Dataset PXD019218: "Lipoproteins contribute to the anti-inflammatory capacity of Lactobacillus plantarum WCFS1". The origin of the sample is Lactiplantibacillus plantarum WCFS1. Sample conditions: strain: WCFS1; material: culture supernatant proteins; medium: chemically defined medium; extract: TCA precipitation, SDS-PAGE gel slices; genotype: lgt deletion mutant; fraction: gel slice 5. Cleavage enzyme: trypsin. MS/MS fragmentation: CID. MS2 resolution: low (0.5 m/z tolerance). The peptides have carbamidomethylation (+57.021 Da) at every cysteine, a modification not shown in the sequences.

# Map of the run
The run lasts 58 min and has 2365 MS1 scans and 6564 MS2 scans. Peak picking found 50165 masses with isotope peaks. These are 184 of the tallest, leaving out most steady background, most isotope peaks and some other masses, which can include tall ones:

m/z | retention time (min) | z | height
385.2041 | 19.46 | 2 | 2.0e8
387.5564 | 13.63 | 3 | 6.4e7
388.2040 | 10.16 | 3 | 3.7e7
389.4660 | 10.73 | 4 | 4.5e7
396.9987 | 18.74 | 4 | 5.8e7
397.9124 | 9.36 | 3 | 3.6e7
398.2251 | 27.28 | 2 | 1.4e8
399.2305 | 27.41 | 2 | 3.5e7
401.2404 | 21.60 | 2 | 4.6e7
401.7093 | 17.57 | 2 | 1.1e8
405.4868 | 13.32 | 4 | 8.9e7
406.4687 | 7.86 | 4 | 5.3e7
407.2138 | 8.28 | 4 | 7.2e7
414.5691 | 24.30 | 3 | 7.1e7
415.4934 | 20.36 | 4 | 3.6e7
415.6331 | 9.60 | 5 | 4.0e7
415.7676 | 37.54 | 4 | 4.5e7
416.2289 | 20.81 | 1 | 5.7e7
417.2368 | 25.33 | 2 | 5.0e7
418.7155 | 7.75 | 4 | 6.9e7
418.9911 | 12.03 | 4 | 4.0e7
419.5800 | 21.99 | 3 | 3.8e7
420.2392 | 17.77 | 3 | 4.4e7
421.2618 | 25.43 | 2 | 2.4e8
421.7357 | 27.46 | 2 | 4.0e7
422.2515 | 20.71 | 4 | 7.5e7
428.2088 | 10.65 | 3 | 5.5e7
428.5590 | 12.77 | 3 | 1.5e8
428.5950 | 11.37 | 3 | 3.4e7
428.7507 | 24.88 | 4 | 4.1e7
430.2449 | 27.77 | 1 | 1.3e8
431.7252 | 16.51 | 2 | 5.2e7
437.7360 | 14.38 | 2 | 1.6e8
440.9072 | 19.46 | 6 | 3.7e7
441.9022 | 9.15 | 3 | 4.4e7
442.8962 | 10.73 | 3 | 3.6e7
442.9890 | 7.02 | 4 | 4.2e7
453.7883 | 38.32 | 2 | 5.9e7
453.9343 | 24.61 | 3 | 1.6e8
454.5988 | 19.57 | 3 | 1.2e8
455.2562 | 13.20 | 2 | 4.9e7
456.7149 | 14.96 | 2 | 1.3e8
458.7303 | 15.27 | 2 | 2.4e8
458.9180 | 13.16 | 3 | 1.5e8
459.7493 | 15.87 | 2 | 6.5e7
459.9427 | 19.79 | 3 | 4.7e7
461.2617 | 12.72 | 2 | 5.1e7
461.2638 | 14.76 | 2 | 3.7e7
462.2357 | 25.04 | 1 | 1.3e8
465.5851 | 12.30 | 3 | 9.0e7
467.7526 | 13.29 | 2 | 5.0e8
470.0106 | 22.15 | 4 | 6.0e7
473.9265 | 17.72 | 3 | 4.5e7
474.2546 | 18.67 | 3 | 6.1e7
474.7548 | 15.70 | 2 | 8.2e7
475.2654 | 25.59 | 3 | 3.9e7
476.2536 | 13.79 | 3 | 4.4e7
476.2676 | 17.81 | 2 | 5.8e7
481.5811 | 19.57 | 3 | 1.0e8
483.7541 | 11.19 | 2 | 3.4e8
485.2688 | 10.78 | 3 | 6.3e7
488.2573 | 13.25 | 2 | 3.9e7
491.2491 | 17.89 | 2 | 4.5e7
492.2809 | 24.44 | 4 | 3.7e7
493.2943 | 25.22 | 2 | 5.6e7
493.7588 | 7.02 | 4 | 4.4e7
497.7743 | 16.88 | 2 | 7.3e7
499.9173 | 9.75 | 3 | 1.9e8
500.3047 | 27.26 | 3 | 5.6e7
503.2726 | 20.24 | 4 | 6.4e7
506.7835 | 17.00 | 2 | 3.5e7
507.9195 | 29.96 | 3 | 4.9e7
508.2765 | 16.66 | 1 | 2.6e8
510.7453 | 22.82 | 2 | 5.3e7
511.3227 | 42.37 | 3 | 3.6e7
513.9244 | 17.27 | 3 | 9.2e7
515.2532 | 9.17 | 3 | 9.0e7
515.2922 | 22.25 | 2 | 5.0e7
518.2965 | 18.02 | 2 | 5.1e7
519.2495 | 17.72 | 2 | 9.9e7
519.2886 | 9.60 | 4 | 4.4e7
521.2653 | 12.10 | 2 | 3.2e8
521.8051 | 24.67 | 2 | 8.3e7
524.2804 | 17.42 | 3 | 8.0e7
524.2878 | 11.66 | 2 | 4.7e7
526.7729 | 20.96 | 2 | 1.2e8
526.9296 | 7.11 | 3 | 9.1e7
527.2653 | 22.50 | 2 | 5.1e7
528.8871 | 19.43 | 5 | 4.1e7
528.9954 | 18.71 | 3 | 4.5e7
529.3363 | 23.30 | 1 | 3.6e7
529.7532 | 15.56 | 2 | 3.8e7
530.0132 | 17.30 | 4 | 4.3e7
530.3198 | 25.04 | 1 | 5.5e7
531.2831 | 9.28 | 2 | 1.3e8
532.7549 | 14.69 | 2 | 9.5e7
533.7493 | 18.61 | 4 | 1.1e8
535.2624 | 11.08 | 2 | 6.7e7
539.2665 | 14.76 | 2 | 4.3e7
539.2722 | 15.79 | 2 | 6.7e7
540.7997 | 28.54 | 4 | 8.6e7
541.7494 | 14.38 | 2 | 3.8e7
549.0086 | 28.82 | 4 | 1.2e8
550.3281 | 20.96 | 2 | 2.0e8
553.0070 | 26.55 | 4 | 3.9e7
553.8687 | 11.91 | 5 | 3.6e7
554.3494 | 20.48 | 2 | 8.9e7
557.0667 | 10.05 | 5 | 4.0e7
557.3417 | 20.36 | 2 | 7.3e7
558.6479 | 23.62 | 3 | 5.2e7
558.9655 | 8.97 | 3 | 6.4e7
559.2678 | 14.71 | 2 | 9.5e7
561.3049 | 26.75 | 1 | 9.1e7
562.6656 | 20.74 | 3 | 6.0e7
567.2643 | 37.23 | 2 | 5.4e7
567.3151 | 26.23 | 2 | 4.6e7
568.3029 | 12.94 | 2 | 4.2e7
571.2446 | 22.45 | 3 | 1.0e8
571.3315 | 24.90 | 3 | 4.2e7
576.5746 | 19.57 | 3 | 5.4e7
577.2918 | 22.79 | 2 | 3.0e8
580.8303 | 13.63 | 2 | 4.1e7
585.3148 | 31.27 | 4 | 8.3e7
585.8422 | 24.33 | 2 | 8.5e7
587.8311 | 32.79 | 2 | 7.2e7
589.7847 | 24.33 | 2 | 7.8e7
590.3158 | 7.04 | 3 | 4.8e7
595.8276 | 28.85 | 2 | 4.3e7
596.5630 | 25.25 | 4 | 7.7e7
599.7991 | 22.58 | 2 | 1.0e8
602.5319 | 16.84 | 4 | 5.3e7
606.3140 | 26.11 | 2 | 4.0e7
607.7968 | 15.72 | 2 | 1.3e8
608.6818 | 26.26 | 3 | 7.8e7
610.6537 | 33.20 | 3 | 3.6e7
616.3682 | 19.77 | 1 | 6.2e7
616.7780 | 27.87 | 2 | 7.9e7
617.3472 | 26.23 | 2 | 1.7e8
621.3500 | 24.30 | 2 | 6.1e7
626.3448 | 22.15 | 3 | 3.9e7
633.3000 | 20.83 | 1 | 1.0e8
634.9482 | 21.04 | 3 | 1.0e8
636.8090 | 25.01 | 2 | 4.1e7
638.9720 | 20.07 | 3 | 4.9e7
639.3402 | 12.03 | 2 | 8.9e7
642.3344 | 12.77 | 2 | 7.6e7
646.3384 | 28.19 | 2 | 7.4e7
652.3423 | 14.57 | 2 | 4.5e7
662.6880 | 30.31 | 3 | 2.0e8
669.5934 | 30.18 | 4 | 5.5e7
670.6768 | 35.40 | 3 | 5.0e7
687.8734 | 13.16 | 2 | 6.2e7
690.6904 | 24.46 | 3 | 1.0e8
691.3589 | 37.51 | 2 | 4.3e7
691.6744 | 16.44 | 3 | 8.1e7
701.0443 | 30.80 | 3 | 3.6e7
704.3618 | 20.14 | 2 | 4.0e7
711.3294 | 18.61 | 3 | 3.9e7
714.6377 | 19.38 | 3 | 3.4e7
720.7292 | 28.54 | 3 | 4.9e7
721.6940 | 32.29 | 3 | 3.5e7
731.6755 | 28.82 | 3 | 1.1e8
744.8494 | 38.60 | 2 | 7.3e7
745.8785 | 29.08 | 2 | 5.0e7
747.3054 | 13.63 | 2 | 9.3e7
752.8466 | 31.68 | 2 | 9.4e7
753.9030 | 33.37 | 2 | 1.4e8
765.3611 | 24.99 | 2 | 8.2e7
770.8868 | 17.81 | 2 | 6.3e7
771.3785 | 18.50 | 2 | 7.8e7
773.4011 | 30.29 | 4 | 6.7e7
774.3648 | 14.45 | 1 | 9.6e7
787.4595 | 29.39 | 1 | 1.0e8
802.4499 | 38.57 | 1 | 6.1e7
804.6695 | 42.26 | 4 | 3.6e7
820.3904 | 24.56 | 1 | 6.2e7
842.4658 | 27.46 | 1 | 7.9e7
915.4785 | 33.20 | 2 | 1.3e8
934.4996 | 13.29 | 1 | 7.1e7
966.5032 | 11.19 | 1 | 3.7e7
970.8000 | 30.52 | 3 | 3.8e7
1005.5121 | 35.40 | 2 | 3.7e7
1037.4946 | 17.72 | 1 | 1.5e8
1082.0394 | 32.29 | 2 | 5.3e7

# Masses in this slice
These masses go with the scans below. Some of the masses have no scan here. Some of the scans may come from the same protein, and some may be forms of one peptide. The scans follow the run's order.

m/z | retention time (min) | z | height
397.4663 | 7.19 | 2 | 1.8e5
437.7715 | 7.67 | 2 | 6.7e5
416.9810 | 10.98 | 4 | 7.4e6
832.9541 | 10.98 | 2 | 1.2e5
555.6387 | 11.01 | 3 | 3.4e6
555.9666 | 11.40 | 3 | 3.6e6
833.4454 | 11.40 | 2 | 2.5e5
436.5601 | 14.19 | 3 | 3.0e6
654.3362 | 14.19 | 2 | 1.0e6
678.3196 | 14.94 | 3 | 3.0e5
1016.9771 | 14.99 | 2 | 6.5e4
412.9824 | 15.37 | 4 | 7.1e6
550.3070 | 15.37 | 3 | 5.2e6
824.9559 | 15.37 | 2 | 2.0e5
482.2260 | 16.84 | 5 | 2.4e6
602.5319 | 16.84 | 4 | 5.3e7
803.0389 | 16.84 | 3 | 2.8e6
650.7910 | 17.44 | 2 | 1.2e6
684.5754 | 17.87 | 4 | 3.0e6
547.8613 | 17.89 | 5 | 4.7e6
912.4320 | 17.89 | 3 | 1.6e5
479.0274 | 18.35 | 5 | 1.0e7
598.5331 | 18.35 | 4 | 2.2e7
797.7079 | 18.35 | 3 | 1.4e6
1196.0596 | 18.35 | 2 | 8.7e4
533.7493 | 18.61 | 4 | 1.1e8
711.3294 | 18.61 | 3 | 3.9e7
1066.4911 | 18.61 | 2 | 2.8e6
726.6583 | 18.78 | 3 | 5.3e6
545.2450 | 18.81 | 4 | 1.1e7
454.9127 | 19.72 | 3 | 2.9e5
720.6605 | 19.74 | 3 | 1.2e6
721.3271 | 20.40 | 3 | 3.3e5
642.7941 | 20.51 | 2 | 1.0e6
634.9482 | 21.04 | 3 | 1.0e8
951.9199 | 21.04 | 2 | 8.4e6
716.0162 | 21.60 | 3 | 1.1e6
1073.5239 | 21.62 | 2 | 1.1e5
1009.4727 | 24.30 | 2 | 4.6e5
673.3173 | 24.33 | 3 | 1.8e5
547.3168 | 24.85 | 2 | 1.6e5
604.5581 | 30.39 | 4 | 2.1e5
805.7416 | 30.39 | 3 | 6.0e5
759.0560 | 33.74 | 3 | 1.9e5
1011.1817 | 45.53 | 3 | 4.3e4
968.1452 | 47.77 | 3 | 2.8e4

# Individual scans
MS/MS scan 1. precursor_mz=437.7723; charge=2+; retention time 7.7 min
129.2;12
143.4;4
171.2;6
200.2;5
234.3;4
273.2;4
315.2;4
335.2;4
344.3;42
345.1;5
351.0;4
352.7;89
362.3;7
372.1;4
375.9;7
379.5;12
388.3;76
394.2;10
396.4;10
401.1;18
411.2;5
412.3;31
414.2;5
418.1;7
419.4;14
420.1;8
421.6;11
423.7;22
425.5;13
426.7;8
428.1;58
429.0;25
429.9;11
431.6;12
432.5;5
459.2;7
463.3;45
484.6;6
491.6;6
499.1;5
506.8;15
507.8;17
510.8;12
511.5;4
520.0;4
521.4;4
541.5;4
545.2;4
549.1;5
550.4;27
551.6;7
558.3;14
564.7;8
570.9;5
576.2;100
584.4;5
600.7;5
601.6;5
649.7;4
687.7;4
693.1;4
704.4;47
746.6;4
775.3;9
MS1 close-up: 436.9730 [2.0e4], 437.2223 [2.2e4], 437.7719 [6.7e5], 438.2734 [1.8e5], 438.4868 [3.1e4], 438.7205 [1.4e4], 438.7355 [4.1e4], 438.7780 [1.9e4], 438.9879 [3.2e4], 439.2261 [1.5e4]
Annotated peaks: [(129.2, "y1-H2O"), (171.2, "b2"), (234.3, "y2"), (273.2, "y3-H2O"), (352.7, "y7^2+"), (362.3, "y4"), (379.5, "y8-H2O^2+"), (388.3, "y8^2+"), (394.2, "b4-H2O"), (412.3, "b4"), (463.3, "y5"), (558.3, "y6-H2O"), (576.2, "y6"), (584.4, "b6"), (704.4, "y7"), (775.3, "y8")]
Best hit: VAKLTAGSK, very strong, 99%

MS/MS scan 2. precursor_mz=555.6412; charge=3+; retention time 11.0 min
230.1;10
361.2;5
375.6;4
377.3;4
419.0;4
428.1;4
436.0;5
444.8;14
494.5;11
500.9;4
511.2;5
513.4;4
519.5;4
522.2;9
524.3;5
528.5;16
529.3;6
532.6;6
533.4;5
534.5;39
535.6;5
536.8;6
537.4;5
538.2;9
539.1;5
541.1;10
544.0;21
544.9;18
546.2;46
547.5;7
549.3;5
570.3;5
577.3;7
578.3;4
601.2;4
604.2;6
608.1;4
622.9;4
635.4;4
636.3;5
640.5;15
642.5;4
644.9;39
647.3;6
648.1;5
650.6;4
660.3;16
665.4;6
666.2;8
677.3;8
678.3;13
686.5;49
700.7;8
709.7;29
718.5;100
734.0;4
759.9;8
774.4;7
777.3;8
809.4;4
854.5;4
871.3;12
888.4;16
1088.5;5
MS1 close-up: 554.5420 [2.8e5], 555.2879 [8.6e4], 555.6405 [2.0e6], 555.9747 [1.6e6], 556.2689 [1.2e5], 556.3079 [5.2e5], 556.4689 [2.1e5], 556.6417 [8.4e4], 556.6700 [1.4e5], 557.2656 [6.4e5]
Annotated peaks: [(230.1, "b2"), (361.2, "y3"), (444.8, "y8^2+"), (494.5, "y9^2+ or b9-H2O^2+"), (522.2, "y14^3+"), (546.2, "y5"), (577.3, "b5"), (601.2, "y11^2+"), (644.9, "y12^2+"), (660.3, "y6"), (678.3, "b6"), (718.5, "y13^2+"), (759.9, "b14^2+"), (774.4, "y7"), (777.3, "b7"), (871.3, "y8-NH3"), (888.4, "y8"), (1088.5, "y10")]
Best hit: TKM[+15.9949]SITVNNNGKITK, very strong, 99%

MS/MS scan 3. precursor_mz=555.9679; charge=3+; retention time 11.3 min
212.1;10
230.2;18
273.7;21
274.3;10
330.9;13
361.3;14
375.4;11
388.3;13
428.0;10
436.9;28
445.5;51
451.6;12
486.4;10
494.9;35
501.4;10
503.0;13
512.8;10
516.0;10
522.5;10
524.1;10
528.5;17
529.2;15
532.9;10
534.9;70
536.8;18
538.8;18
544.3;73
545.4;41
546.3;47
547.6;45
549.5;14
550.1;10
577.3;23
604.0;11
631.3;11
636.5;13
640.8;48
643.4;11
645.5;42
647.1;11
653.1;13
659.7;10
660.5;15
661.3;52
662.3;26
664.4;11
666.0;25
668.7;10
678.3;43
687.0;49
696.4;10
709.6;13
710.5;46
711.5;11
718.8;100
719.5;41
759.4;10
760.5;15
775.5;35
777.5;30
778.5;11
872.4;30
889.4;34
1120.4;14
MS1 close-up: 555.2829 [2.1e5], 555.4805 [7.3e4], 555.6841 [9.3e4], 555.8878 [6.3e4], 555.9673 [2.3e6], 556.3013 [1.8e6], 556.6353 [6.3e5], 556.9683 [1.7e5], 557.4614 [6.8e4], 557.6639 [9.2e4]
Relative to scan 2, the neutral mass is about 0.98 Da heavier. Shared peaks include that scan's b5, b6, b7, y3, y5 and y13^2+.
Annotated peaks: [(212.1, "b2-H2O"), (230.2, "b2 or y2-H2O"), (273.7, "y5^2+"), (361.3, "y3"), (388.3, "y7^2+"), (445.5, "y8^2+"), (494.9, "y9^2+"), (546.3, "y5"), (550.1, "precursor-H2O^3+"), (577.3, "b5"), (636.5, "y12-H2O^2+"), (645.5, "y12^2+"), (661.3, "y6"), (662.3, "y6 M+1"), (678.3, "b6"), (718.8, "y13^2+"), (759.4, "b7-H2O"), (760.5, "b14^2+"), (775.5, "y7"), (777.5, "b7"), (778.5, "b7 M+1"), (872.4, "y8-NH3"), (889.4, "y8"), (1120.4, "b10")]
Best hit: TKM[+15.9949]SITVNNN[+0.9840]GKITK, strong, 95%

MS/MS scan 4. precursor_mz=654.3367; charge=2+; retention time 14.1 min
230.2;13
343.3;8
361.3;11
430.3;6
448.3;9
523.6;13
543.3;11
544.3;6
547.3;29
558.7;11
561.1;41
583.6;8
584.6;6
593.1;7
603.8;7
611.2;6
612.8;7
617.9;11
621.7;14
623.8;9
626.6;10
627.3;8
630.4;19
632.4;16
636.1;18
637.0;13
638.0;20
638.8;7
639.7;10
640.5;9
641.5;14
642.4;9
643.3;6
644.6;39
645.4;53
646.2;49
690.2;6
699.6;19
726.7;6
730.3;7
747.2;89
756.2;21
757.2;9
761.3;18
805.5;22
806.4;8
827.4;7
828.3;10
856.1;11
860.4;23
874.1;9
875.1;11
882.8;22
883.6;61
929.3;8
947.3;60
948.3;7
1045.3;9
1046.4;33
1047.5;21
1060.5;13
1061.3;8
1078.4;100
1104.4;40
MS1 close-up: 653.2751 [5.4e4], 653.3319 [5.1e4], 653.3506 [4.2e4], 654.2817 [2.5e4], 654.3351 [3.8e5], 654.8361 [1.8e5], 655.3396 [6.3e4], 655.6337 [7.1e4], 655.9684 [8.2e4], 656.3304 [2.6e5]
Annotated peaks: [(561.1, "b5"), (603.8, "y11^2+"), (645.4, "precursor-H2O^2+"), (646.2, "y6"), (730.3, "y7-NH3"), (747.2, "y7"), (761.3, "b7"), (860.4, "y8"), (947.3, "y9"), (948.3, "y9 M+1"), (1078.4, "y10"), (1104.4, "b10")]
Best hit: TKMSITVNNN[+0.9840]GK, strong, 95%

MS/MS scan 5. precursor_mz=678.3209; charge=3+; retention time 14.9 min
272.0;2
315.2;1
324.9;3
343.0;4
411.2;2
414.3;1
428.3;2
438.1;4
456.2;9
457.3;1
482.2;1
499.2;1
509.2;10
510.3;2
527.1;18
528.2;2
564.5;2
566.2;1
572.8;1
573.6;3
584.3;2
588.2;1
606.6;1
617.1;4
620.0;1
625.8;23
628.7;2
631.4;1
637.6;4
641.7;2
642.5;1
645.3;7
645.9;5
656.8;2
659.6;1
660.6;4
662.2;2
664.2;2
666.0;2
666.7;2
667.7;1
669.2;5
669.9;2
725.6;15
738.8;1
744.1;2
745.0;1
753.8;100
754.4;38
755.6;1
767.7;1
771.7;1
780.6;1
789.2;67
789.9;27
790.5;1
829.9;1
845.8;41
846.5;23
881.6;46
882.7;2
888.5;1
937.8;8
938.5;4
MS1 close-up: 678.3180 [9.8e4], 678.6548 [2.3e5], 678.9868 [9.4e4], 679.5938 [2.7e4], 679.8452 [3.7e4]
Annotated peaks: [(343.0, "b4"), (438.1, "b5-H2O"), (456.2, "b5"), (457.3, "b5 M+1"), (509.2, "b6-H2O"), (510.3, "b6-H2O M+1"), (527.1, "b6"), (528.2, "b6 M+1"), (625.8, "y20^3+"), (645.3, "y14^2+"), (725.6, "y15^2+"), (753.8, "y16^2+"), (789.2, "y17^2+"), (845.8, "y18^2+"), (881.6, "y19^2+"), (937.8, "y20^2+")]
Best hit: SALALAGCGSSSSSSSSSSSKK, strong, 90%

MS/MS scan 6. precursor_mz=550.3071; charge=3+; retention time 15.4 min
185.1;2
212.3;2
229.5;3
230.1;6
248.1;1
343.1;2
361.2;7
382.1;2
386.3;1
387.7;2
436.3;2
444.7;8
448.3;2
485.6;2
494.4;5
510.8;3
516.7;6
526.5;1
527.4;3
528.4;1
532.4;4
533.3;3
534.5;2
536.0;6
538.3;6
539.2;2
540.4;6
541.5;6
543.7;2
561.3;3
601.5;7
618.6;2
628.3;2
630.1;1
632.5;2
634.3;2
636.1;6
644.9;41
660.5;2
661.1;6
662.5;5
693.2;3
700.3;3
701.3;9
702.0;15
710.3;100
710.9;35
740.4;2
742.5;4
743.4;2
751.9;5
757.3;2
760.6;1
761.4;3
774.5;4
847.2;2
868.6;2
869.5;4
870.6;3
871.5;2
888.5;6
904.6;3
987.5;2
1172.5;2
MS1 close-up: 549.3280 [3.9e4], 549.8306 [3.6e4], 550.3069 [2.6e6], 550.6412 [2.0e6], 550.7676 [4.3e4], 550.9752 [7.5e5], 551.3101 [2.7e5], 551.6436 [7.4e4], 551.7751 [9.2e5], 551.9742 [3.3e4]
Relative to scan 2, the neutral mass is about 16.00 Da lighter. The peaks in common include scan 2's y6, y8, y8^2+ and y11^2+. Shifted by that mass, divided by the ion's charge: that scan's b5 to 561.3, b6 to 662.5, b7 to 761.4, b14^2+ to 751.9, y13^2+ to 710.3.
Annotated peaks: [(444.7, "y8^2+"), (494.4, "y9^2+"), (536.0, "y10-H2O^2+"), (561.3, "b5"), (601.5, "y11^2+"), (644.9, "y12^2+ or b12^2+"), (660.5, "y6"), (662.5, "b6"), (701.3, "b13^2+ or y13-H2O^2+"), (710.3, "y13^2+"), (751.9, "b14^2+"), (761.4, "b7"), (888.5, "y8")]
Best hit: TKMSITVNNNGKITK, very strong, 99%

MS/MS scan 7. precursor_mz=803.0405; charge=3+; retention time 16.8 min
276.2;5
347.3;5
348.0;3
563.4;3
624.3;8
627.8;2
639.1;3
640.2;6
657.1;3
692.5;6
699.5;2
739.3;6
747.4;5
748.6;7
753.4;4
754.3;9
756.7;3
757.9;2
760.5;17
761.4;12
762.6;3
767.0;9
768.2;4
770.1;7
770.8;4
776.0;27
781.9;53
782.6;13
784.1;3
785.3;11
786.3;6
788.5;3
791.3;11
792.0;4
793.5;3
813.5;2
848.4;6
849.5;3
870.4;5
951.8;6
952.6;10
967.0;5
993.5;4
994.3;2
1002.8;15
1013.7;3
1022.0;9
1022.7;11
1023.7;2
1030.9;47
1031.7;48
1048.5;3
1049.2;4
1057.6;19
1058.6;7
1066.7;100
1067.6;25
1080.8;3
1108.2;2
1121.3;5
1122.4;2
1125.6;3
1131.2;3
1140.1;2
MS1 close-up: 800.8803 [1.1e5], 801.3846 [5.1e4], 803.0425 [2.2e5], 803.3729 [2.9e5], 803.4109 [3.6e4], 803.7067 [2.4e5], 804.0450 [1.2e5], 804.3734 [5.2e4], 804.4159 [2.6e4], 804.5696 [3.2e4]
Annotated peaks: [(276.2, "b2"), (347.3, "b3"), (624.3, "y5"), (627.8, "y10^2+"), (692.5, "y11^2+"), (761.4, "y6"), (762.6, "y6 M+1"), (813.5, "y13^2+"), (848.4, "y7"), (849.5, "y7 M+1"), (870.4, "y14^2+"), (1002.8, "y16^2+ or b17^2+"), (1022.0, "y17-H2O^2+"), (1030.9, "y17^2+"), (1057.6, "y18-H2O^2+"), (1066.7, "y18^2+"), (1125.6, "y9")]
Best hit: M[+15.9949]KAGTYNLEEENYSHGYRTK, very strong, 99%

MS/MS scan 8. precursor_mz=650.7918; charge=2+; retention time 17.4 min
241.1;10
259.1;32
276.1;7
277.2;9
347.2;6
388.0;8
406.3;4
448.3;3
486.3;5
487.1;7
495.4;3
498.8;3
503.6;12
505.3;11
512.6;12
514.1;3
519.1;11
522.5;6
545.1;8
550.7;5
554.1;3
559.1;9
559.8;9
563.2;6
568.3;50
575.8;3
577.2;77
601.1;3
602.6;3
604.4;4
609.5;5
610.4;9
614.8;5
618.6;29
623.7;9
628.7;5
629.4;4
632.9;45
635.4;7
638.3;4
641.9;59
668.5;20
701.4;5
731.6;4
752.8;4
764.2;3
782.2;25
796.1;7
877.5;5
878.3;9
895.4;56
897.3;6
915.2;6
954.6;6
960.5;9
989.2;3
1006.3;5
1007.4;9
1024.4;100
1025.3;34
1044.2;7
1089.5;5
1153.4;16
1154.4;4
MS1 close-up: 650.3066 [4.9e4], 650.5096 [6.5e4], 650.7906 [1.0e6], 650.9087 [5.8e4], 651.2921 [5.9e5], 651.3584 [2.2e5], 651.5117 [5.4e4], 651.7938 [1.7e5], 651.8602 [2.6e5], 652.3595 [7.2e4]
Annotated peaks: [(259.1, "b2-NH3 or y2-H2O"), (276.1, "b2"), (277.2, "y2"), (347.2, "b3"), (388.0, "y3-H2O"), (487.1, "b5-H2O"), (505.3, "b5"), (512.6, "b9^2+"), (519.1, "y4"), (568.3, "y10-H2O^2+ or b10-H2O^2+"), (577.2, "y10^2+ or b10^2+"), (632.9, "y5"), (641.9, "precursor-H2O^2+"), (668.5, "b6"), (764.2, "b7-H2O"), (782.2, "b7"), (796.1, "y6"), (878.3, "b8-NH3"), (895.4, "b8"), (897.3, "y7"), (1006.3, "b9-H2O"), (1007.4, "b9-NH3 or y9-H2O"), (1024.4, "b9"), (1153.4, "y10 or b10")]
Best hit: M[+15.9949]KAGTYNLEEE, strong, 95%

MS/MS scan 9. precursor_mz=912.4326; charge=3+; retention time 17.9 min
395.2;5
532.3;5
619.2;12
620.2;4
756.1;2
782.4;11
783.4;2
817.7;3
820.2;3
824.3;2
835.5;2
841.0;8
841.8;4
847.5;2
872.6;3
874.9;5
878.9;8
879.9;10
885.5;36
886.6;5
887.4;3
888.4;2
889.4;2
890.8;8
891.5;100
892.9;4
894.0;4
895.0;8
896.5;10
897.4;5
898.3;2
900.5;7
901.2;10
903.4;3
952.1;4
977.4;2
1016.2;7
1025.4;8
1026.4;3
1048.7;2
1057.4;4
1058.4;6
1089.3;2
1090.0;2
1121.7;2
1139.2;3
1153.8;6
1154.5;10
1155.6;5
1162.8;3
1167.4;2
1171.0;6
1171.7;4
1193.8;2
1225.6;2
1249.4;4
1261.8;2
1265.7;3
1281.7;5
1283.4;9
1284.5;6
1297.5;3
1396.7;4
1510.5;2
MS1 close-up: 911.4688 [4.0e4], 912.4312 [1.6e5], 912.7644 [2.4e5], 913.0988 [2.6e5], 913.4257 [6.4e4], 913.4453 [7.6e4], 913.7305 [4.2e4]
Annotated peaks: [(395.2, "y3"), (532.3, "y4"), (619.2, "y5"), (620.2, "y5 M+1"), (782.4, "y6"), (783.4, "y6 M+1"), (896.5, "y7"), (897.4, "y7 M+1"), (952.1, "y16^2+"), (977.4, "b18^2+"), (1025.4, "y8"), (1026.4, "y8 M+1"), (1154.5, "y9"), (1155.6, "y9 M+1"), (1283.4, "y10"), (1284.5, "y10 M+1"), (1396.7, "y11")]
Best hit: LTAGSKM[+15.9949]KAGTYNLEEENYSHGYR, very strong, 99%

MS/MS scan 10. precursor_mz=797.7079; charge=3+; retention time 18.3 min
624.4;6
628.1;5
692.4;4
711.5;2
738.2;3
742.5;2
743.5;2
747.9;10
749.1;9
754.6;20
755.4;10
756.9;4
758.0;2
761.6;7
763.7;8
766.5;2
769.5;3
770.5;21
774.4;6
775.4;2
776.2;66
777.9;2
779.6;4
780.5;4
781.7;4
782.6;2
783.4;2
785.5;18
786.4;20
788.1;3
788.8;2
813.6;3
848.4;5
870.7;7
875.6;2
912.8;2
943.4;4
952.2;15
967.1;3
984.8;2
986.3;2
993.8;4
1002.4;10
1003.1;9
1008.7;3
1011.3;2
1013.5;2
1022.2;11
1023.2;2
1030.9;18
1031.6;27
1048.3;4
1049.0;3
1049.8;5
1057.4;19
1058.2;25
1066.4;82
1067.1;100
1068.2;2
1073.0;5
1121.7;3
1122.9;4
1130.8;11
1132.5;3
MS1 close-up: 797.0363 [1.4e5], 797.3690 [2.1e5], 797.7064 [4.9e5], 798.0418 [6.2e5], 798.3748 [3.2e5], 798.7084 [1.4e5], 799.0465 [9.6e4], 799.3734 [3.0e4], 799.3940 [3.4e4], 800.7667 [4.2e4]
Against scan 7, the neutral mass is about 16.00 Da lighter. The peaks in common include that scan's y5, y7, y17^2+ and y18^2+.
Annotated peaks: [(624.4, "y5"), (848.4, "y7"), (952.2, "y15^2+"), (1002.4, "y16^2+"), (1022.2, "y17-H2O^2+"), (1030.9, "y17^2+"), (1066.4, "y18^2+"), (1130.8, "y19^2+")]
Best hit: MKAGTYNLEEENYSHGYRTK, very strong, 99%

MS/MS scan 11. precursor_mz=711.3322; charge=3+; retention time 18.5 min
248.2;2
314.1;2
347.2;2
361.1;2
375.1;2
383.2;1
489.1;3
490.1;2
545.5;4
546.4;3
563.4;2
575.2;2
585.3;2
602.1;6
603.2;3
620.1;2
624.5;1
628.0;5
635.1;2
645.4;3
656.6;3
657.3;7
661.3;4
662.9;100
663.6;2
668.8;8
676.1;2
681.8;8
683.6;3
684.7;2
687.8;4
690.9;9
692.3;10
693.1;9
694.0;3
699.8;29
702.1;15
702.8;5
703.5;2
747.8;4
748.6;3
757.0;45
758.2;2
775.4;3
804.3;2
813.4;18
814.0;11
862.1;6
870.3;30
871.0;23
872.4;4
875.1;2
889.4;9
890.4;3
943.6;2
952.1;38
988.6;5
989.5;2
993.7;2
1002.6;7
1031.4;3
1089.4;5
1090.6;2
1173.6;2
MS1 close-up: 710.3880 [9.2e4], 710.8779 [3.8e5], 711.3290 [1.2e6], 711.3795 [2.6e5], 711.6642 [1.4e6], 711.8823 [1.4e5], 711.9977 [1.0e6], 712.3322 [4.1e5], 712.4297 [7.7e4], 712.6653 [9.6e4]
Relative to scan 7, the neutral mass is about 275.12 Da lighter. The peaks in common include that scan's y10^2+, y11^2+, y13^2+ and y14^2+.
Annotated peaks: [(563.4, "y9^2+"), (620.1, "b6"), (628.0, "y10^2+"), (662.9, "b17^3+"), (668.8, "y16^3+"), (692.3, "y11^2+"), (757.0, "y12^2+"), (813.4, "y13^2+"), (870.3, "y14^2+"), (952.1, "y15^2+"), (1002.6, "y16^2+")]
Best hit: AGTYNLEEENYSHGYRTK, very strong, 99%

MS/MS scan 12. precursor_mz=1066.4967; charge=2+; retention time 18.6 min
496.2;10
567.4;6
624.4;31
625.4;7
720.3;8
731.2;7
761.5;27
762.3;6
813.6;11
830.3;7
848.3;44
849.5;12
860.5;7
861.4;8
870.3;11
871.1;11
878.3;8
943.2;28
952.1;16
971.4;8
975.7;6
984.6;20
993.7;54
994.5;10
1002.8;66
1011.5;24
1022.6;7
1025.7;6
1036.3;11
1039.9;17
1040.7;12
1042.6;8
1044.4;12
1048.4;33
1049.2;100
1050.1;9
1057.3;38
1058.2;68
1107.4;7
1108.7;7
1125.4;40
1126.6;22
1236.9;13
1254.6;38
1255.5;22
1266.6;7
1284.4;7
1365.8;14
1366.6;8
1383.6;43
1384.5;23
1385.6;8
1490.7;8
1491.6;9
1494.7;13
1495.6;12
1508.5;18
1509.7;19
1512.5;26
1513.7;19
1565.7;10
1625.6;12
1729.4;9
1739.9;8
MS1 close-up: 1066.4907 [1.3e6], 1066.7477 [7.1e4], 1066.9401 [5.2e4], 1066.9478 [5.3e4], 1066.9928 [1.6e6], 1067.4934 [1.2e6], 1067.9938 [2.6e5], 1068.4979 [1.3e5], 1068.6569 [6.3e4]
Same neutral mass as scan 11, at another charge and at about the same time. The peaks in common include scan 11's y13^2+, y14^2+, y15^2+ and y16^2+.
Annotated peaks: [(567.4, "y4"), (624.4, "y5"), (625.4, "y5 M+1"), (731.2, "b7-H2O"), (761.5, "y6"), (762.3, "y6 M+1"), (813.6, "y13^2+"), (830.3, "y7-H2O"), (848.3, "y7"), (849.5, "y7 M+1"), (860.5, "b8-H2O"), (861.4, "b8-NH3"), (870.3, "y14^2+"), (878.3, "b8"), (952.1, "y15^2+"), (993.7, "b17^2+ or y16-H2O^2+"), (1002.8, "y16^2+"), (1011.5, "y8"), (1057.3, "precursor-H2O^2+"), (1107.4, "y9-H2O"), (1108.7, "y9-NH3"), (1125.4, "y9"), (1254.6, "y10"), (1255.5, "y10 M+1"), (1266.6, "b11-H2O"), (1284.4, "b11"), (1383.6, "y11"), (1384.5, "y11 M+1"), (1490.7, "b13-H2O"), (1491.6, "b13-NH3"), (1494.7, "y12-H2O"), (1495.6, "y12-H2O M+1"), (1508.5, "b13"), (1512.5, "y12"), (1513.7, "y12 M+1"), (1565.7, "b14"), (1625.6, "y13"), (1739.9, "y14")]
Best hit: AGTYNLEEENYSHGYRTK, very strong, 99%

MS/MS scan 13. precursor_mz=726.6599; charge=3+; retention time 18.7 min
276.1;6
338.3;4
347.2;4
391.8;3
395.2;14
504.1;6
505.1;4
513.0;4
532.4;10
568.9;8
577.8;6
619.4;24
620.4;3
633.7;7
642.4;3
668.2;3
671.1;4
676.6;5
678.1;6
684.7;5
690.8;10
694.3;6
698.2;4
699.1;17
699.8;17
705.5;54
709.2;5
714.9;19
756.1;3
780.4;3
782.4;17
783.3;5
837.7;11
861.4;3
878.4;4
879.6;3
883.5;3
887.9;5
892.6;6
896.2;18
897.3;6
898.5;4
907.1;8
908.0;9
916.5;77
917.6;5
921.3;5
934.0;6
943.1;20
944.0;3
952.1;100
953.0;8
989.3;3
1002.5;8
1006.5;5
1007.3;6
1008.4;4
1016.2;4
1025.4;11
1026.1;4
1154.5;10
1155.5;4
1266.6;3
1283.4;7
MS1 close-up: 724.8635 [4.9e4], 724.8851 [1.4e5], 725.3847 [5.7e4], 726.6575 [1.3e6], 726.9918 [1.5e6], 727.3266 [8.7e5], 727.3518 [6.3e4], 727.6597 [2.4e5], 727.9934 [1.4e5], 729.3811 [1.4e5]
Compared with scan 7, the neutral mass is about 229.14 Da lighter. Recurring here: that scan's b2 and b3. Shifted by that mass, divided by the ion's charge: scan 7's y5 to 395.2 (y3 here), y6 to 532.4 (y4 here), y7 to 619.4 (y5 here), y14^2+ to 756.1 (y12^2+ here), y17^2+ to 916.5 (y15^2+ here).
Annotated peaks: [(276.1, "b2"), (338.3, "y2"), (347.2, "b3"), (395.2, "y3"), (513.0, "b9^2+"), (532.4, "y4"), (619.4, "y5"), (620.4, "y5 M+1"), (699.1, "y11^2+ or b12^2+"), (756.1, "y12^2+"), (780.4, "b13^2+"), (782.4, "y6 or b7"), (837.7, "y13^2+"), (887.9, "y14^2+"), (892.6, "b15^2+"), (916.5, "y15^2+"), (943.1, "y16-H2O^2+"), (952.1, "y16^2+"), (1002.5, "b17^2+"), (1006.5, "b9-H2O"), (1016.2, "y17^2+"), (1025.4, "y8"), (1154.5, "y9"), (1155.5, "y9 M+1")]
Best hit: M[+15.9949]KAGTYNLEEENYSHGYR, very strong, 99%

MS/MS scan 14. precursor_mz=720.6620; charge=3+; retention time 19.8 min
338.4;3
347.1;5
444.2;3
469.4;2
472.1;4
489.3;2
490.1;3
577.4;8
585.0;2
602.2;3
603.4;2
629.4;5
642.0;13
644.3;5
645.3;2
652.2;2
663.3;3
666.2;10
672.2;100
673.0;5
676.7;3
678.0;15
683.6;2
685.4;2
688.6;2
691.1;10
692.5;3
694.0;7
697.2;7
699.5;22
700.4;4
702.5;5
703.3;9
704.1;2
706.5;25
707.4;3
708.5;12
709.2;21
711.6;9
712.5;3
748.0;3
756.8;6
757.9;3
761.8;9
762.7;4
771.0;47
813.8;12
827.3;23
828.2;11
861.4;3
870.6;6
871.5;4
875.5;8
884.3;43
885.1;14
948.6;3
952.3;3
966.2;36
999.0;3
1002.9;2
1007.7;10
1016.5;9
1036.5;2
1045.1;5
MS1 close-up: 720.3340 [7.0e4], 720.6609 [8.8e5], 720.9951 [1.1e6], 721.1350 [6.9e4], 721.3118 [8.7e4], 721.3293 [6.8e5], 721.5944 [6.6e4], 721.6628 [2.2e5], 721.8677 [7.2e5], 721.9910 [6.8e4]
Compared with scan 12, the neutral mass is about 27.99 Da heavier. Moved by the same mass, divided by the ion's charge: that scan's y13^2+ to 827.3, y14^2+ to 884.3, y15^2+ to 966.2, y16^2+ to 1016.5.
Annotated peaks: [(577.4, "y9^2+"), (642.0, "y10^2+"), (672.2, "b17^3+"), (691.1, "y17-H2O^3+ or b12-H2O^2+"), (706.5, "y11^2+"), (771.0, "y12^2+"), (827.3, "y13^2+"), (861.4, "b8-NH3"), (884.3, "y14^2+"), (966.2, "y15^2+"), (1007.7, "b17^2+ or y16-H2O^2+"), (1016.5, "y16^2+"), (1045.1, "y17^2+")]
Best hit: AGTYNLEEENYS[+27.9949]HGYRTK, weak, 50% / AGTYNLEEENYSHGYRT[+27.9949]K, very weak, 25% / other, very weak, 25%
Localization is not certain.

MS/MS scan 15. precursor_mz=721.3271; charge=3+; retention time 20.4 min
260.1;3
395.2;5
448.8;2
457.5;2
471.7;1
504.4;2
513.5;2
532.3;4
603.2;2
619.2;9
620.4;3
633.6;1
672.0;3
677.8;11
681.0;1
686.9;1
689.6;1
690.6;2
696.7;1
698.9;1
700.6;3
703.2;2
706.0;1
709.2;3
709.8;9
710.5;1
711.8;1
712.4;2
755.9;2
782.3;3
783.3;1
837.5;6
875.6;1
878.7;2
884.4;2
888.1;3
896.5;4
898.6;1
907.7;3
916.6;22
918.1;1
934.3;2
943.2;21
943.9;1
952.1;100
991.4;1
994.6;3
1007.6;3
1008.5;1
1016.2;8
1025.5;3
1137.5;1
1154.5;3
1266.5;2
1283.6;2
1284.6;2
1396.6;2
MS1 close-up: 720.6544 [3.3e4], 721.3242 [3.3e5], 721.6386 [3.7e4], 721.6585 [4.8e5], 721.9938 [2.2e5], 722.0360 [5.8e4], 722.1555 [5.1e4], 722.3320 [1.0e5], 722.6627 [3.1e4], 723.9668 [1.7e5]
Against scan 13, the neutral mass is about 16.00 Da lighter. Recurring here: that scan's y8, y9, y12^2+, y13^2+, y14^2+, y15^2+, y16^2+ and y17^2+. Moved by the same mass, divided by the ion's charge: that scan's b2 to 260.1, b17^2+ to 994.6.
Annotated peaks: [(260.1, "b2"), (395.2, "y3"), (448.8, "y7^2+"), (513.5, "y8^2+"), (532.3, "y4"), (619.2, "y5"), (620.4, "y5 M+1"), (677.8, "y17^3+"), (755.9, "y12^2+"), (782.3, "y6"), (783.3, "y6 M+1"), (837.5, "y13^2+"), (888.1, "y14^2+"), (896.5, "y7"), (916.6, "y15^2+"), (943.2, "y16-H2O^2+"), (952.1, "y16^2+"), (994.6, "b17^2+"), (1016.2, "y17^2+"), (1025.5, "y8"), (1154.5, "y9"), (1266.5, "b11")]
Best hit: MKAGTYNLEEENYSHGYR, very strong, 99%

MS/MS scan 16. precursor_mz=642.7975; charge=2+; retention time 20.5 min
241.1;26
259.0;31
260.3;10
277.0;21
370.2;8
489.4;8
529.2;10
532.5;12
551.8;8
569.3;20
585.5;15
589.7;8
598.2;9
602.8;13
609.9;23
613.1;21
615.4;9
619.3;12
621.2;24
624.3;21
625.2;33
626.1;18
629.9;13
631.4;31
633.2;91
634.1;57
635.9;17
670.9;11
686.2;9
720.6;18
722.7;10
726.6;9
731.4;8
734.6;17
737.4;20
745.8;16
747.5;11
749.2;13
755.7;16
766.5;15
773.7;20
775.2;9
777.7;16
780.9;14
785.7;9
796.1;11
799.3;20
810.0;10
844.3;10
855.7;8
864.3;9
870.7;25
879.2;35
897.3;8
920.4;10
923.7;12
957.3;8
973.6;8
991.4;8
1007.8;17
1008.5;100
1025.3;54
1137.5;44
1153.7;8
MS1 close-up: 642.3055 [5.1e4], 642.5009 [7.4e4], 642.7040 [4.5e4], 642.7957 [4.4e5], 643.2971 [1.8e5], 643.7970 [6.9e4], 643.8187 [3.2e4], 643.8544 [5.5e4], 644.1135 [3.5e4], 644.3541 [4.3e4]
Against scan 8, this peptide measures about 15.99 Da lighter. Shared peaks include scan 8's y2, y5, y6 and y7. Moved by the same mass: that scan's b5 to 489.4, b7 to 766.5, b8 to 879.2, b9 to 1008.5.
Annotated peaks: [(259.0, "y2-H2O"), (277.0, "y2"), (370.2, "b4-H2O"), (489.4, "b5"), (633.2, "y5"), (749.2, "b7-NH3"), (766.5, "b7"), (796.1, "y6"), (879.2, "b8"), (897.3, "y7"), (991.4, "b9-NH3"), (1008.5, "b9"), (1025.3, "y9"), (1137.5, "b10"), (1153.7, "y10")]
Best hit: MKAGTYNLEEE, very strong, 99%

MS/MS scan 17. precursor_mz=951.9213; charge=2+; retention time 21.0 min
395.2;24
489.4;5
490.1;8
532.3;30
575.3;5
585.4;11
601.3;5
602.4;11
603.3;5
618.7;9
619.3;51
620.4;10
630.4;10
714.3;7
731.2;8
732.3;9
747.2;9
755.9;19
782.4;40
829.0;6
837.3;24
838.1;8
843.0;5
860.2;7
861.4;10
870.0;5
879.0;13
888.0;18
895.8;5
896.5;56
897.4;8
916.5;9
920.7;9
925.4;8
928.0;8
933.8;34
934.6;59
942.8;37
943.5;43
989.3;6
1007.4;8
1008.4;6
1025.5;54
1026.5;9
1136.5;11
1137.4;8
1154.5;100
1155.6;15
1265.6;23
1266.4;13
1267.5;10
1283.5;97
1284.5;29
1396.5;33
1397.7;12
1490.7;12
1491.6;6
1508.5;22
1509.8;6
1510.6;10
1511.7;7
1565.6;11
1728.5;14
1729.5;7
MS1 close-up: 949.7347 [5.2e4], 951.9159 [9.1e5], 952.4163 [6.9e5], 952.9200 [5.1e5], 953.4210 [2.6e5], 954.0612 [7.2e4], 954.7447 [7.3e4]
Relative to scan 11, this peptide measures about 229.15 Da lighter. Shifted by that mass, divided by the ion's charge: scan 11's y14^2+ to 755.9 (y12^2+ here), y15^2+ to 837.3 (y13^2+ here), y16^2+ to 888.0 (y14^2+ here).
Annotated peaks: [(395.2, "y3"), (490.1, "b5-NH3"), (532.3, "y4"), (601.3, "y5-H2O"), (602.4, "b6-H2O"), (619.3, "y5"), (732.3, "b7-NH3"), (755.9, "y12^2+"), (782.4, "y6"), (837.3, "y13^2+"), (861.4, "b8-NH3"), (879.0, "y14-H2O^2+"), (888.0, "y14^2+"), (896.5, "y7"), (897.4, "y7 M+1"), (916.5, "y15^2+"), (942.8, "precursor-H2O^2+"), (989.3, "b9-H2O"), (1007.4, "b9"), (1025.5, "y8"), (1026.5, "y8 M+1"), (1136.5, "y9-H2O"), (1154.5, "y9"), (1155.6, "y9 M+1"), (1265.6, "y10-H2O"), (1266.4, "y10-H2O M+1"), (1283.5, "y10"), (1284.5, "b11"), (1396.5, "y11"), (1397.7, "y11 M+1"), (1490.7, "b13-H2O"), (1508.5, "b13"), (1510.6, "y12"), (1511.7, "y12 M+1"), (1565.6, "b14")]
Best hit: AGTYNLEEENYSHGYR, very strong, 99%

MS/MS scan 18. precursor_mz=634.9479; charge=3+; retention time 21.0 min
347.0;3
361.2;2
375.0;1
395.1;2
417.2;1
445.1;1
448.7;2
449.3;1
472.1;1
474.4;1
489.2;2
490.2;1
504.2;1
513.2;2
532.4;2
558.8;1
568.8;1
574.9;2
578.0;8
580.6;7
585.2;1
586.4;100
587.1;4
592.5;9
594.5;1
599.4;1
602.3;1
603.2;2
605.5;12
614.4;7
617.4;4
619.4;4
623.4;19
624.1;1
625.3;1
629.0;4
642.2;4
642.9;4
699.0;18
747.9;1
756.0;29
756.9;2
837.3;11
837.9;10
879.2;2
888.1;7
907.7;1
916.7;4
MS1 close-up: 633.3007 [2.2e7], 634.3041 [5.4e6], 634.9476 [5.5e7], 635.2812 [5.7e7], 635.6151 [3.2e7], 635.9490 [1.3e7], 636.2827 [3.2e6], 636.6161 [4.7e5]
The same neutral mass as scan 17, at another charge and at about the same time. The peaks in common include scan 17's y5, y12^2+, y13^2+, y14^2+ and y15^2+.
Annotated peaks: [(448.7, "y7^2+"), (513.2, "y8^2+"), (578.0, "y9^2+"), (586.4, "y14-H2O^3+"), (592.5, "y14^3+"), (603.2, "b6-NH3"), (605.5, "y15-H2O^3+"), (619.4, "y5"), (629.0, "precursor-H2O^3+"), (642.2, "y10^2+"), (699.0, "y11^2+"), (756.0, "y12^2+"), (837.3, "y13^2+"), (888.1, "y14^2+"), (916.7, "y15^2+")]
Best hit: AGTYNLEEENYSHGYR, very strong, 99%

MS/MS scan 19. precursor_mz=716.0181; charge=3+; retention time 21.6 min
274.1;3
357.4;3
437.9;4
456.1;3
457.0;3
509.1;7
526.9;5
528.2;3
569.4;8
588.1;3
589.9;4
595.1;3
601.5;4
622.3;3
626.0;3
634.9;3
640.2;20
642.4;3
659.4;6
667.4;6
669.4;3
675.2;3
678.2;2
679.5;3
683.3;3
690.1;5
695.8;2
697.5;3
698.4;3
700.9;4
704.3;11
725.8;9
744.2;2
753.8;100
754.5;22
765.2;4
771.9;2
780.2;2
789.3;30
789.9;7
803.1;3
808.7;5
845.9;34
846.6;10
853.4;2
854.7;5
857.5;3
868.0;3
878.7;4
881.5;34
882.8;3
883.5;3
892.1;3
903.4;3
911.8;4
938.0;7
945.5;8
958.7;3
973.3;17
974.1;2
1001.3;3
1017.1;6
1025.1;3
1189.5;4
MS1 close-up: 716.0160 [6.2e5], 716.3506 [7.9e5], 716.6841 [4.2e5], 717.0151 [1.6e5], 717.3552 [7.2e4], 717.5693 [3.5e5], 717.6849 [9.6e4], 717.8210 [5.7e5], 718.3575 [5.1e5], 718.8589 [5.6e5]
Relative to scan 5, this peptide measures about 113.09 Da heavier. Recurring here: that scan's y15^2+, y16^2+, y17^2+, y18^2+, y19^2+ and y20^2+. Shifted by that mass: that scan's b5 to 569.4 (b6 here), b6 to 640.2 (b7 here).
Annotated peaks: [(569.4, "b6"), (640.2, "b7"), (679.5, "b8-H2O"), (697.5, "b8"), (725.8, "y15^2+"), (753.8, "y16^2+"), (789.3, "y17^2+"), (845.9, "y18^2+"), (857.5, "b9"), (881.5, "y19^2+"), (938.0, "y20^2+"), (973.3, "y21^2+"), (1017.1, "y22^2+")]
Best hit: ISALALAGCGSSSSSSSSSSSKK, strong, 90%

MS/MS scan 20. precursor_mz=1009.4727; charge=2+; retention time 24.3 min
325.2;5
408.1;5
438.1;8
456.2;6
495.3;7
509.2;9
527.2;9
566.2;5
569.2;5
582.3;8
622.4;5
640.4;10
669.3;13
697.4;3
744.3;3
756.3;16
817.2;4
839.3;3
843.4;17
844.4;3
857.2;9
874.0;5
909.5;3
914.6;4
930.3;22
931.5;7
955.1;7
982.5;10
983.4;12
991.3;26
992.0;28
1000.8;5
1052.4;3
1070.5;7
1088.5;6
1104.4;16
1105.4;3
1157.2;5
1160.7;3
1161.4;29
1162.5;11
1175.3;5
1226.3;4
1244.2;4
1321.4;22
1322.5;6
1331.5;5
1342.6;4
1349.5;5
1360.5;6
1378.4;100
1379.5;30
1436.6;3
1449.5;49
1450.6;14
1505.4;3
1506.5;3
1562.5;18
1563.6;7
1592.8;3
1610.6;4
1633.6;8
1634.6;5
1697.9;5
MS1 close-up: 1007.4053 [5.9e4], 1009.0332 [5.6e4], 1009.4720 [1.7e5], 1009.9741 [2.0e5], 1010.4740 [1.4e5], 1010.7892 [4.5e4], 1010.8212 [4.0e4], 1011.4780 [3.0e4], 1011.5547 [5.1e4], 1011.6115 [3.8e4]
Compared with scan 19, this peptide measures about 128.10 Da lighter. Recurring here: scan 19's b6, b7 and b8. Shifted by that mass, divided by the ion's charge: that scan's y20^2+ to 874.0 (y19^2+ here), y21^2+ to 909.5 (y20^2+ here).
Annotated peaks: [(408.1, "y4"), (438.1, "b5-H2O"), (456.2, "b5"), (495.3, "y5"), (509.2, "y11^2+"), (569.2, "b6"), (582.3, "y6"), (622.4, "b7-H2O"), (640.4, "b7"), (669.3, "a8 or y7"), (697.4, "b8"), (756.3, "y8"), (839.3, "b9-H2O"), (843.4, "y9"), (844.4, "y9 M+1"), (874.0, "y19^2+"), (909.5, "y20^2+"), (930.3, "y10"), (931.5, "y10 M+1"), (983.4, "b11-H2O"), (1070.5, "b12-H2O"), (1088.5, "b12"), (1104.4, "y12"), (1105.4, "y12 M+1"), (1161.4, "y13"), (1162.5, "y13 M+1"), (1321.4, "y14"), (1322.5, "y14 M+1"), (1331.5, "b15-H2O"), (1349.5, "b15"), (1360.5, "y15-H2O"), (1378.4, "y15"), (1379.5, "y15 M+1"), (1436.6, "b16"), (1449.5, "y16"), (1450.6, "y16 M+1"), (1562.5, "y17"), (1563.6, "y17 M+1"), (1610.6, "b18"), (1633.6, "y18"), (1634.6, "y18 M+1")]
Best hit: ISALALAGCGSSSSSSSSSSSK, very strong, 99%

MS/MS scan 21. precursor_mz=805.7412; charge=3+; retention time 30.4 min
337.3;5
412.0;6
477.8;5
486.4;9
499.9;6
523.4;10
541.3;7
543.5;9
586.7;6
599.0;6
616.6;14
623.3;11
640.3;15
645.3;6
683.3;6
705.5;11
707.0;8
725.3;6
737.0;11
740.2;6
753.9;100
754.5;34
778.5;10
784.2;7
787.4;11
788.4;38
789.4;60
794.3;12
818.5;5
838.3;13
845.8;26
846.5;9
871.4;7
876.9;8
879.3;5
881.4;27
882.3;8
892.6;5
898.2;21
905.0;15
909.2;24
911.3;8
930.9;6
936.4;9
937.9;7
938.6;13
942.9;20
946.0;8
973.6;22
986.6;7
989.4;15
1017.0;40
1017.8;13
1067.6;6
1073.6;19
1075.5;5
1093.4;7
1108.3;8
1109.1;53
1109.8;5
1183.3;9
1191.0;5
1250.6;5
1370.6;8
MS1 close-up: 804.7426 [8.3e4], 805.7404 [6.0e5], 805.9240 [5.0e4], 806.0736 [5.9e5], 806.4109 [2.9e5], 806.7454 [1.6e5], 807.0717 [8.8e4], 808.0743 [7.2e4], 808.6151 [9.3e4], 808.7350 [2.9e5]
Relative to scan 19, the neutral mass is about 269.17 Da heavier. Recurring here: scan 19's y16^2+, y17^2+, y18^2+, y19^2+, y20^2+, y21^2+ and y22^2+. Moved by the same mass: that scan's b6 to 838.3 (b9 here), b7 to 909.2 (b10 here).
Annotated peaks: [(486.4, "y10^2+"), (541.3, "b6"), (616.6, "y13^2+"), (623.3, "y6"), (645.3, "y14^2+"), (753.9, "y16^2+"), (789.4, "y17^2+"), (838.3, "b9"), (845.8, "y18^2+"), (881.4, "y19^2+"), (909.2, "b10"), (937.9, "y20^2+"), (973.6, "y21^2+"), (1017.0, "y22^2+"), (1073.6, "y23^2+"), (1109.1, "y24^2+"), (1183.3, "b13")]
Best hit: VVAISALALAGCGSSSSSSSSSSSKK, very strong, 99%

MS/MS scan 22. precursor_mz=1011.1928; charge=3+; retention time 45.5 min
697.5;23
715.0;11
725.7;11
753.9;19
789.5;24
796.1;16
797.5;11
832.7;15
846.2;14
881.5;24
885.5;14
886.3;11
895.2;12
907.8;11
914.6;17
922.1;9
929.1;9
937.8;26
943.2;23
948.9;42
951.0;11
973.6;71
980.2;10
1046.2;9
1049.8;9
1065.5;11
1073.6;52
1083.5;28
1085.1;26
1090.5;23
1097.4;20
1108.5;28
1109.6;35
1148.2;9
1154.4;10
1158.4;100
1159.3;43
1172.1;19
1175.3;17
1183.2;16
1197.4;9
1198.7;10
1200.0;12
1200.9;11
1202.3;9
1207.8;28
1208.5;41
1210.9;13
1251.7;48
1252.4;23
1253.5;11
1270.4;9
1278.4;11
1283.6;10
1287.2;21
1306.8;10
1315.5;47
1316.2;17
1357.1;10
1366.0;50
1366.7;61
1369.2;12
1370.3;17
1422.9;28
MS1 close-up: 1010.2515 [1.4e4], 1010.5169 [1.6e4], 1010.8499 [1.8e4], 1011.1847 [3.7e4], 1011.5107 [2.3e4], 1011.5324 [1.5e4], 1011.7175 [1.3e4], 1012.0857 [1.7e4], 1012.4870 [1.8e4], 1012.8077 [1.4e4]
Annotated peaks: [(697.5, "b8-H2O"), (753.9, "y16^2+ or b17-H2O^2+"), (789.5, "y17^2+"), (797.5, "y8"), (846.2, "y18^2+"), (881.5, "y19^2+"), (885.5, "b10"), (948.9, "y31^3+"), (973.6, "y21^2+"), (1073.6, "y23^2+"), (1158.4, "y25^2+"), (1208.5, "y26^2+"), (1251.7, "y27^2+"), (1287.2, "y28^2+"), (1315.5, "y29^2+"), (1366.0, "y30^2+"), (1422.9, "y31^2+")]
Best hit: SVITGASVVAISALALAGCGSSSSSSSSSSSKK via the M+1 peak, very strong, 99%

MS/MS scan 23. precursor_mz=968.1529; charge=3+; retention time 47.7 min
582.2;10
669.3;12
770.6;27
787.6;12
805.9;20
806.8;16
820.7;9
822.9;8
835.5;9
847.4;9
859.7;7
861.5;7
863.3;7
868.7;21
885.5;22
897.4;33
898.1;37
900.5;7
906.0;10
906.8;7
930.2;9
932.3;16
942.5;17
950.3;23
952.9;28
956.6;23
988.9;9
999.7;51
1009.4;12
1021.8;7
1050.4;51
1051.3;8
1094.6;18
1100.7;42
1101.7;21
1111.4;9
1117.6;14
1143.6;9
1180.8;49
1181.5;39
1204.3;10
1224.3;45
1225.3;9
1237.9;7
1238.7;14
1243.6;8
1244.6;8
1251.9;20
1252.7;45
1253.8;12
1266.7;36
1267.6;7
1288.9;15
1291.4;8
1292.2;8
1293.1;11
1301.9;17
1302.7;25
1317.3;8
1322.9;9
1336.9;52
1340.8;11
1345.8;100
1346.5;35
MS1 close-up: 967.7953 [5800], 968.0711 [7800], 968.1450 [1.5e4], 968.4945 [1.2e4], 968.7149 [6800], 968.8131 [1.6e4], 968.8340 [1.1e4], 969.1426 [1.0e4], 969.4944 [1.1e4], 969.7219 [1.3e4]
Compared with scan 20, the neutral mass is about 884.51 Da heavier. The peaks in common include that scan's y6 and y10. Moved by the same mass: scan 20's b5 to 1340.8 (b15 here).
Annotated peaks: [(582.2, "y6"), (669.3, "y7"), (885.5, "b10"), (930.2, "y10"), (952.9, "y21^2+"), (1009.4, "y22^2+"), (1021.8, "b23-H2O^2+"), (1094.6, "y24^2+"), (1117.6, "b25^2+"), (1251.9, "y28^2+ or b14-H2O"), (1340.8, "b15")]
Best hit: SVITGASVVAISALALAGCGSSSSSSSSSSSK, strong, 90%

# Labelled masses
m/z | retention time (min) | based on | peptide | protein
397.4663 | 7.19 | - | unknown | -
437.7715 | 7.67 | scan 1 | VAKLTAGSK | Lipoprotein, FMN-binding protein (F9UMN8)
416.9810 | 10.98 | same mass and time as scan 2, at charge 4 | TKM[+15.9949]SITVNNNGKITK | Lipoprotein, FMN-binding protein (F9UMN8)
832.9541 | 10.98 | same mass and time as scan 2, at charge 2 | TKM[+15.9949]SITVNNNGKITK | Lipoprotein, FMN-binding protein (F9UMN8)
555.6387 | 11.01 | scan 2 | TKM[+15.9949]SITVNNNGKITK | Lipoprotein, FMN-binding protein (F9UMN8)
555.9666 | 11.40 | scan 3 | TKM[+15.9949]SITVNNN[+0.9840]GKITK | Lipoprotein, FMN-binding protein (F9UMN8)
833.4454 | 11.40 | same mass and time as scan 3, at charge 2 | TKM[+15.9949]SITVNNN[+0.9840]GKITK | Lipoprotein, FMN-binding protein (F9UMN8)
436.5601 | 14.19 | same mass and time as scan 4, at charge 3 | TKMSITVNNN[+0.9840]GK | Lipoprotein, FMN-binding protein (F9UMN8)
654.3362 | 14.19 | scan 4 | TKMSITVNNN[+0.9840]GK | Lipoprotein, FMN-binding protein (F9UMN8)
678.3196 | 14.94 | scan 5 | SALALAGCGSSSSSSSSSSSKK | Lipoprotein, FMN-binding protein (F9UMN8)
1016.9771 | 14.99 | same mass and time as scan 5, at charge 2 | SALALAGCGSSSSSSSSSSSKK | Lipoprotein, FMN-binding protein (F9UMN8)
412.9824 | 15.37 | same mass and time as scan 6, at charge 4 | TKMSITVNNNGKITK | Lipoprotein, FMN-binding protein (F9UMN8)
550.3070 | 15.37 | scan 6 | TKMSITVNNNGKITK | Lipoprotein, FMN-binding protein (F9UMN8)
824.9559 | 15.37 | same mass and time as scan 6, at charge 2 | TKMSITVNNNGKITK | Lipoprotein, FMN-binding protein (F9UMN8)
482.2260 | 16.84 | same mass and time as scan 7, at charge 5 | M[+15.9949]KAGTYNLEEENYSHGYRTK | Lipoprotein, FMN-binding protein (F9UMN8)
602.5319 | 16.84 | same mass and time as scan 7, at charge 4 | M[+15.9949]KAGTYNLEEENYSHGYRTK | Lipoprotein, FMN-binding protein (F9UMN8)
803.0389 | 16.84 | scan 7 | M[+15.9949]KAGTYNLEEENYSHGYRTK | Lipoprotein, FMN-binding protein (F9UMN8)
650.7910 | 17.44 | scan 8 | M[+15.9949]KAGTYNLEEE | Lipoprotein, FMN-binding protein (F9UMN8)
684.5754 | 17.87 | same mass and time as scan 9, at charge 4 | LTAGSKM[+15.9949]KAGTYNLEEENYSHGYR | Lipoprotein, FMN-binding protein (F9UMN8)
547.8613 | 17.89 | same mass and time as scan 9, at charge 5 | LTAGSKM[+15.9949]KAGTYNLEEENYSHGYR | Lipoprotein, FMN-binding protein (F9UMN8)
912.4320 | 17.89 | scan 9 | LTAGSKM[+15.9949]KAGTYNLEEENYSHGYR | Lipoprotein, FMN-binding protein (F9UMN8)
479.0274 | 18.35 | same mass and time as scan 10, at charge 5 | MKAGTYNLEEENYSHGYRTK | Lipoprotein, FMN-binding protein (F9UMN8)
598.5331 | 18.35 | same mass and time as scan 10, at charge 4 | MKAGTYNLEEENYSHGYRTK | Lipoprotein, FMN-binding protein (F9UMN8)
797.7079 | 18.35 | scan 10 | MKAGTYNLEEENYSHGYRTK | Lipoprotein, FMN-binding protein (F9UMN8)
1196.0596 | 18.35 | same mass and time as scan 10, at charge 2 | MKAGTYNLEEENYSHGYRTK | Lipoprotein, FMN-binding protein (F9UMN8)
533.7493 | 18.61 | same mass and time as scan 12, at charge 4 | AGTYNLEEENYSHGYRTK | Lipoprotein, FMN-binding protein (F9UMN8)
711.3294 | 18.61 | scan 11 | AGTYNLEEENYSHGYRTK | Lipoprotein, FMN-binding protein (F9UMN8)
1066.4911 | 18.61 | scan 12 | AGTYNLEEENYSHGYRTK | Lipoprotein, FMN-binding protein (F9UMN8)
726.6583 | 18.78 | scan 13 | M[+15.9949]KAGTYNLEEENYSHGYR | Lipoprotein, FMN-binding protein (F9UMN8)
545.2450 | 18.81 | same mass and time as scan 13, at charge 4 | M[+15.9949]KAGTYNLEEENYSHGYR | Lipoprotein, FMN-binding protein (F9UMN8)
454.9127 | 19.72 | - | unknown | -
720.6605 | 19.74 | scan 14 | AGTYNLEEENYS[+27.9949]HGYRTK (uncertain) | Lipoprotein, FMN-binding protein (F9UMN8), if the peptide is right
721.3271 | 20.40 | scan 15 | MKAGTYNLEEENYSHGYR | Lipoprotein, FMN-binding protein (F9UMN8)
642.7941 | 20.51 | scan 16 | MKAGTYNLEEE | Lipoprotein, FMN-binding protein (F9UMN8)
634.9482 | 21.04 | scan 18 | AGTYNLEEENYSHGYR | Lipoprotein, FMN-binding protein (F9UMN8)
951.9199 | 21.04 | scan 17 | AGTYNLEEENYSHGYR | Lipoprotein, FMN-binding protein (F9UMN8)
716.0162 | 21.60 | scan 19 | ISALALAGCGSSSSSSSSSSSKK | Lipoprotein, FMN-binding protein (F9UMN8)
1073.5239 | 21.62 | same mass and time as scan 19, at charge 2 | ISALALAGCGSSSSSSSSSSSKK | Lipoprotein, FMN-binding protein (F9UMN8)
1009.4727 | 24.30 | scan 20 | ISALALAGCGSSSSSSSSSSSK | Lipoprotein, FMN-binding protein (F9UMN8)
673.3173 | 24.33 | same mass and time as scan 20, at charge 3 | ISALALAGCGSSSSSSSSSSSK | Lipoprotein, FMN-binding protein (F9UMN8)
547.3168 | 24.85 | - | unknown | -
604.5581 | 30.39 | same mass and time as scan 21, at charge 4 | VVAISALALAGCGSSSSSSSSSSSKK | Lipoprotein, FMN-binding protein (F9UMN8)
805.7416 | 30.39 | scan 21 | VVAISALALAGCGSSSSSSSSSSSKK | Lipoprotein, FMN-binding protein (F9UMN8)
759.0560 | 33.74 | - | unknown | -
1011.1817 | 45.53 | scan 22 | SVITGASVVAISALALAGCGSSSSSSSSSSSKK via the M+1 peak | Lipoprotein, FMN-binding protein (F9UMN8)
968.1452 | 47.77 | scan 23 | SVITGASVVAISALALAGCGSSSSSSSSSSSK | Lipoprotein, FMN-binding protein (F9UMN8)

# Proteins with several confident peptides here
- Scans 1, 2, 3, 4, 5, 6, 7, 8, 9, 10, 11, 12, 13, 15, 16, 17, 18, 19, 20, 21, 22 and 23: 15 peptides of Lipoprotein, FMN-binding protein (lp_1070, F9UMN8). These scans cover residues 5-37 and 50-91 of its 308 residues. Scan 14 may belong here too.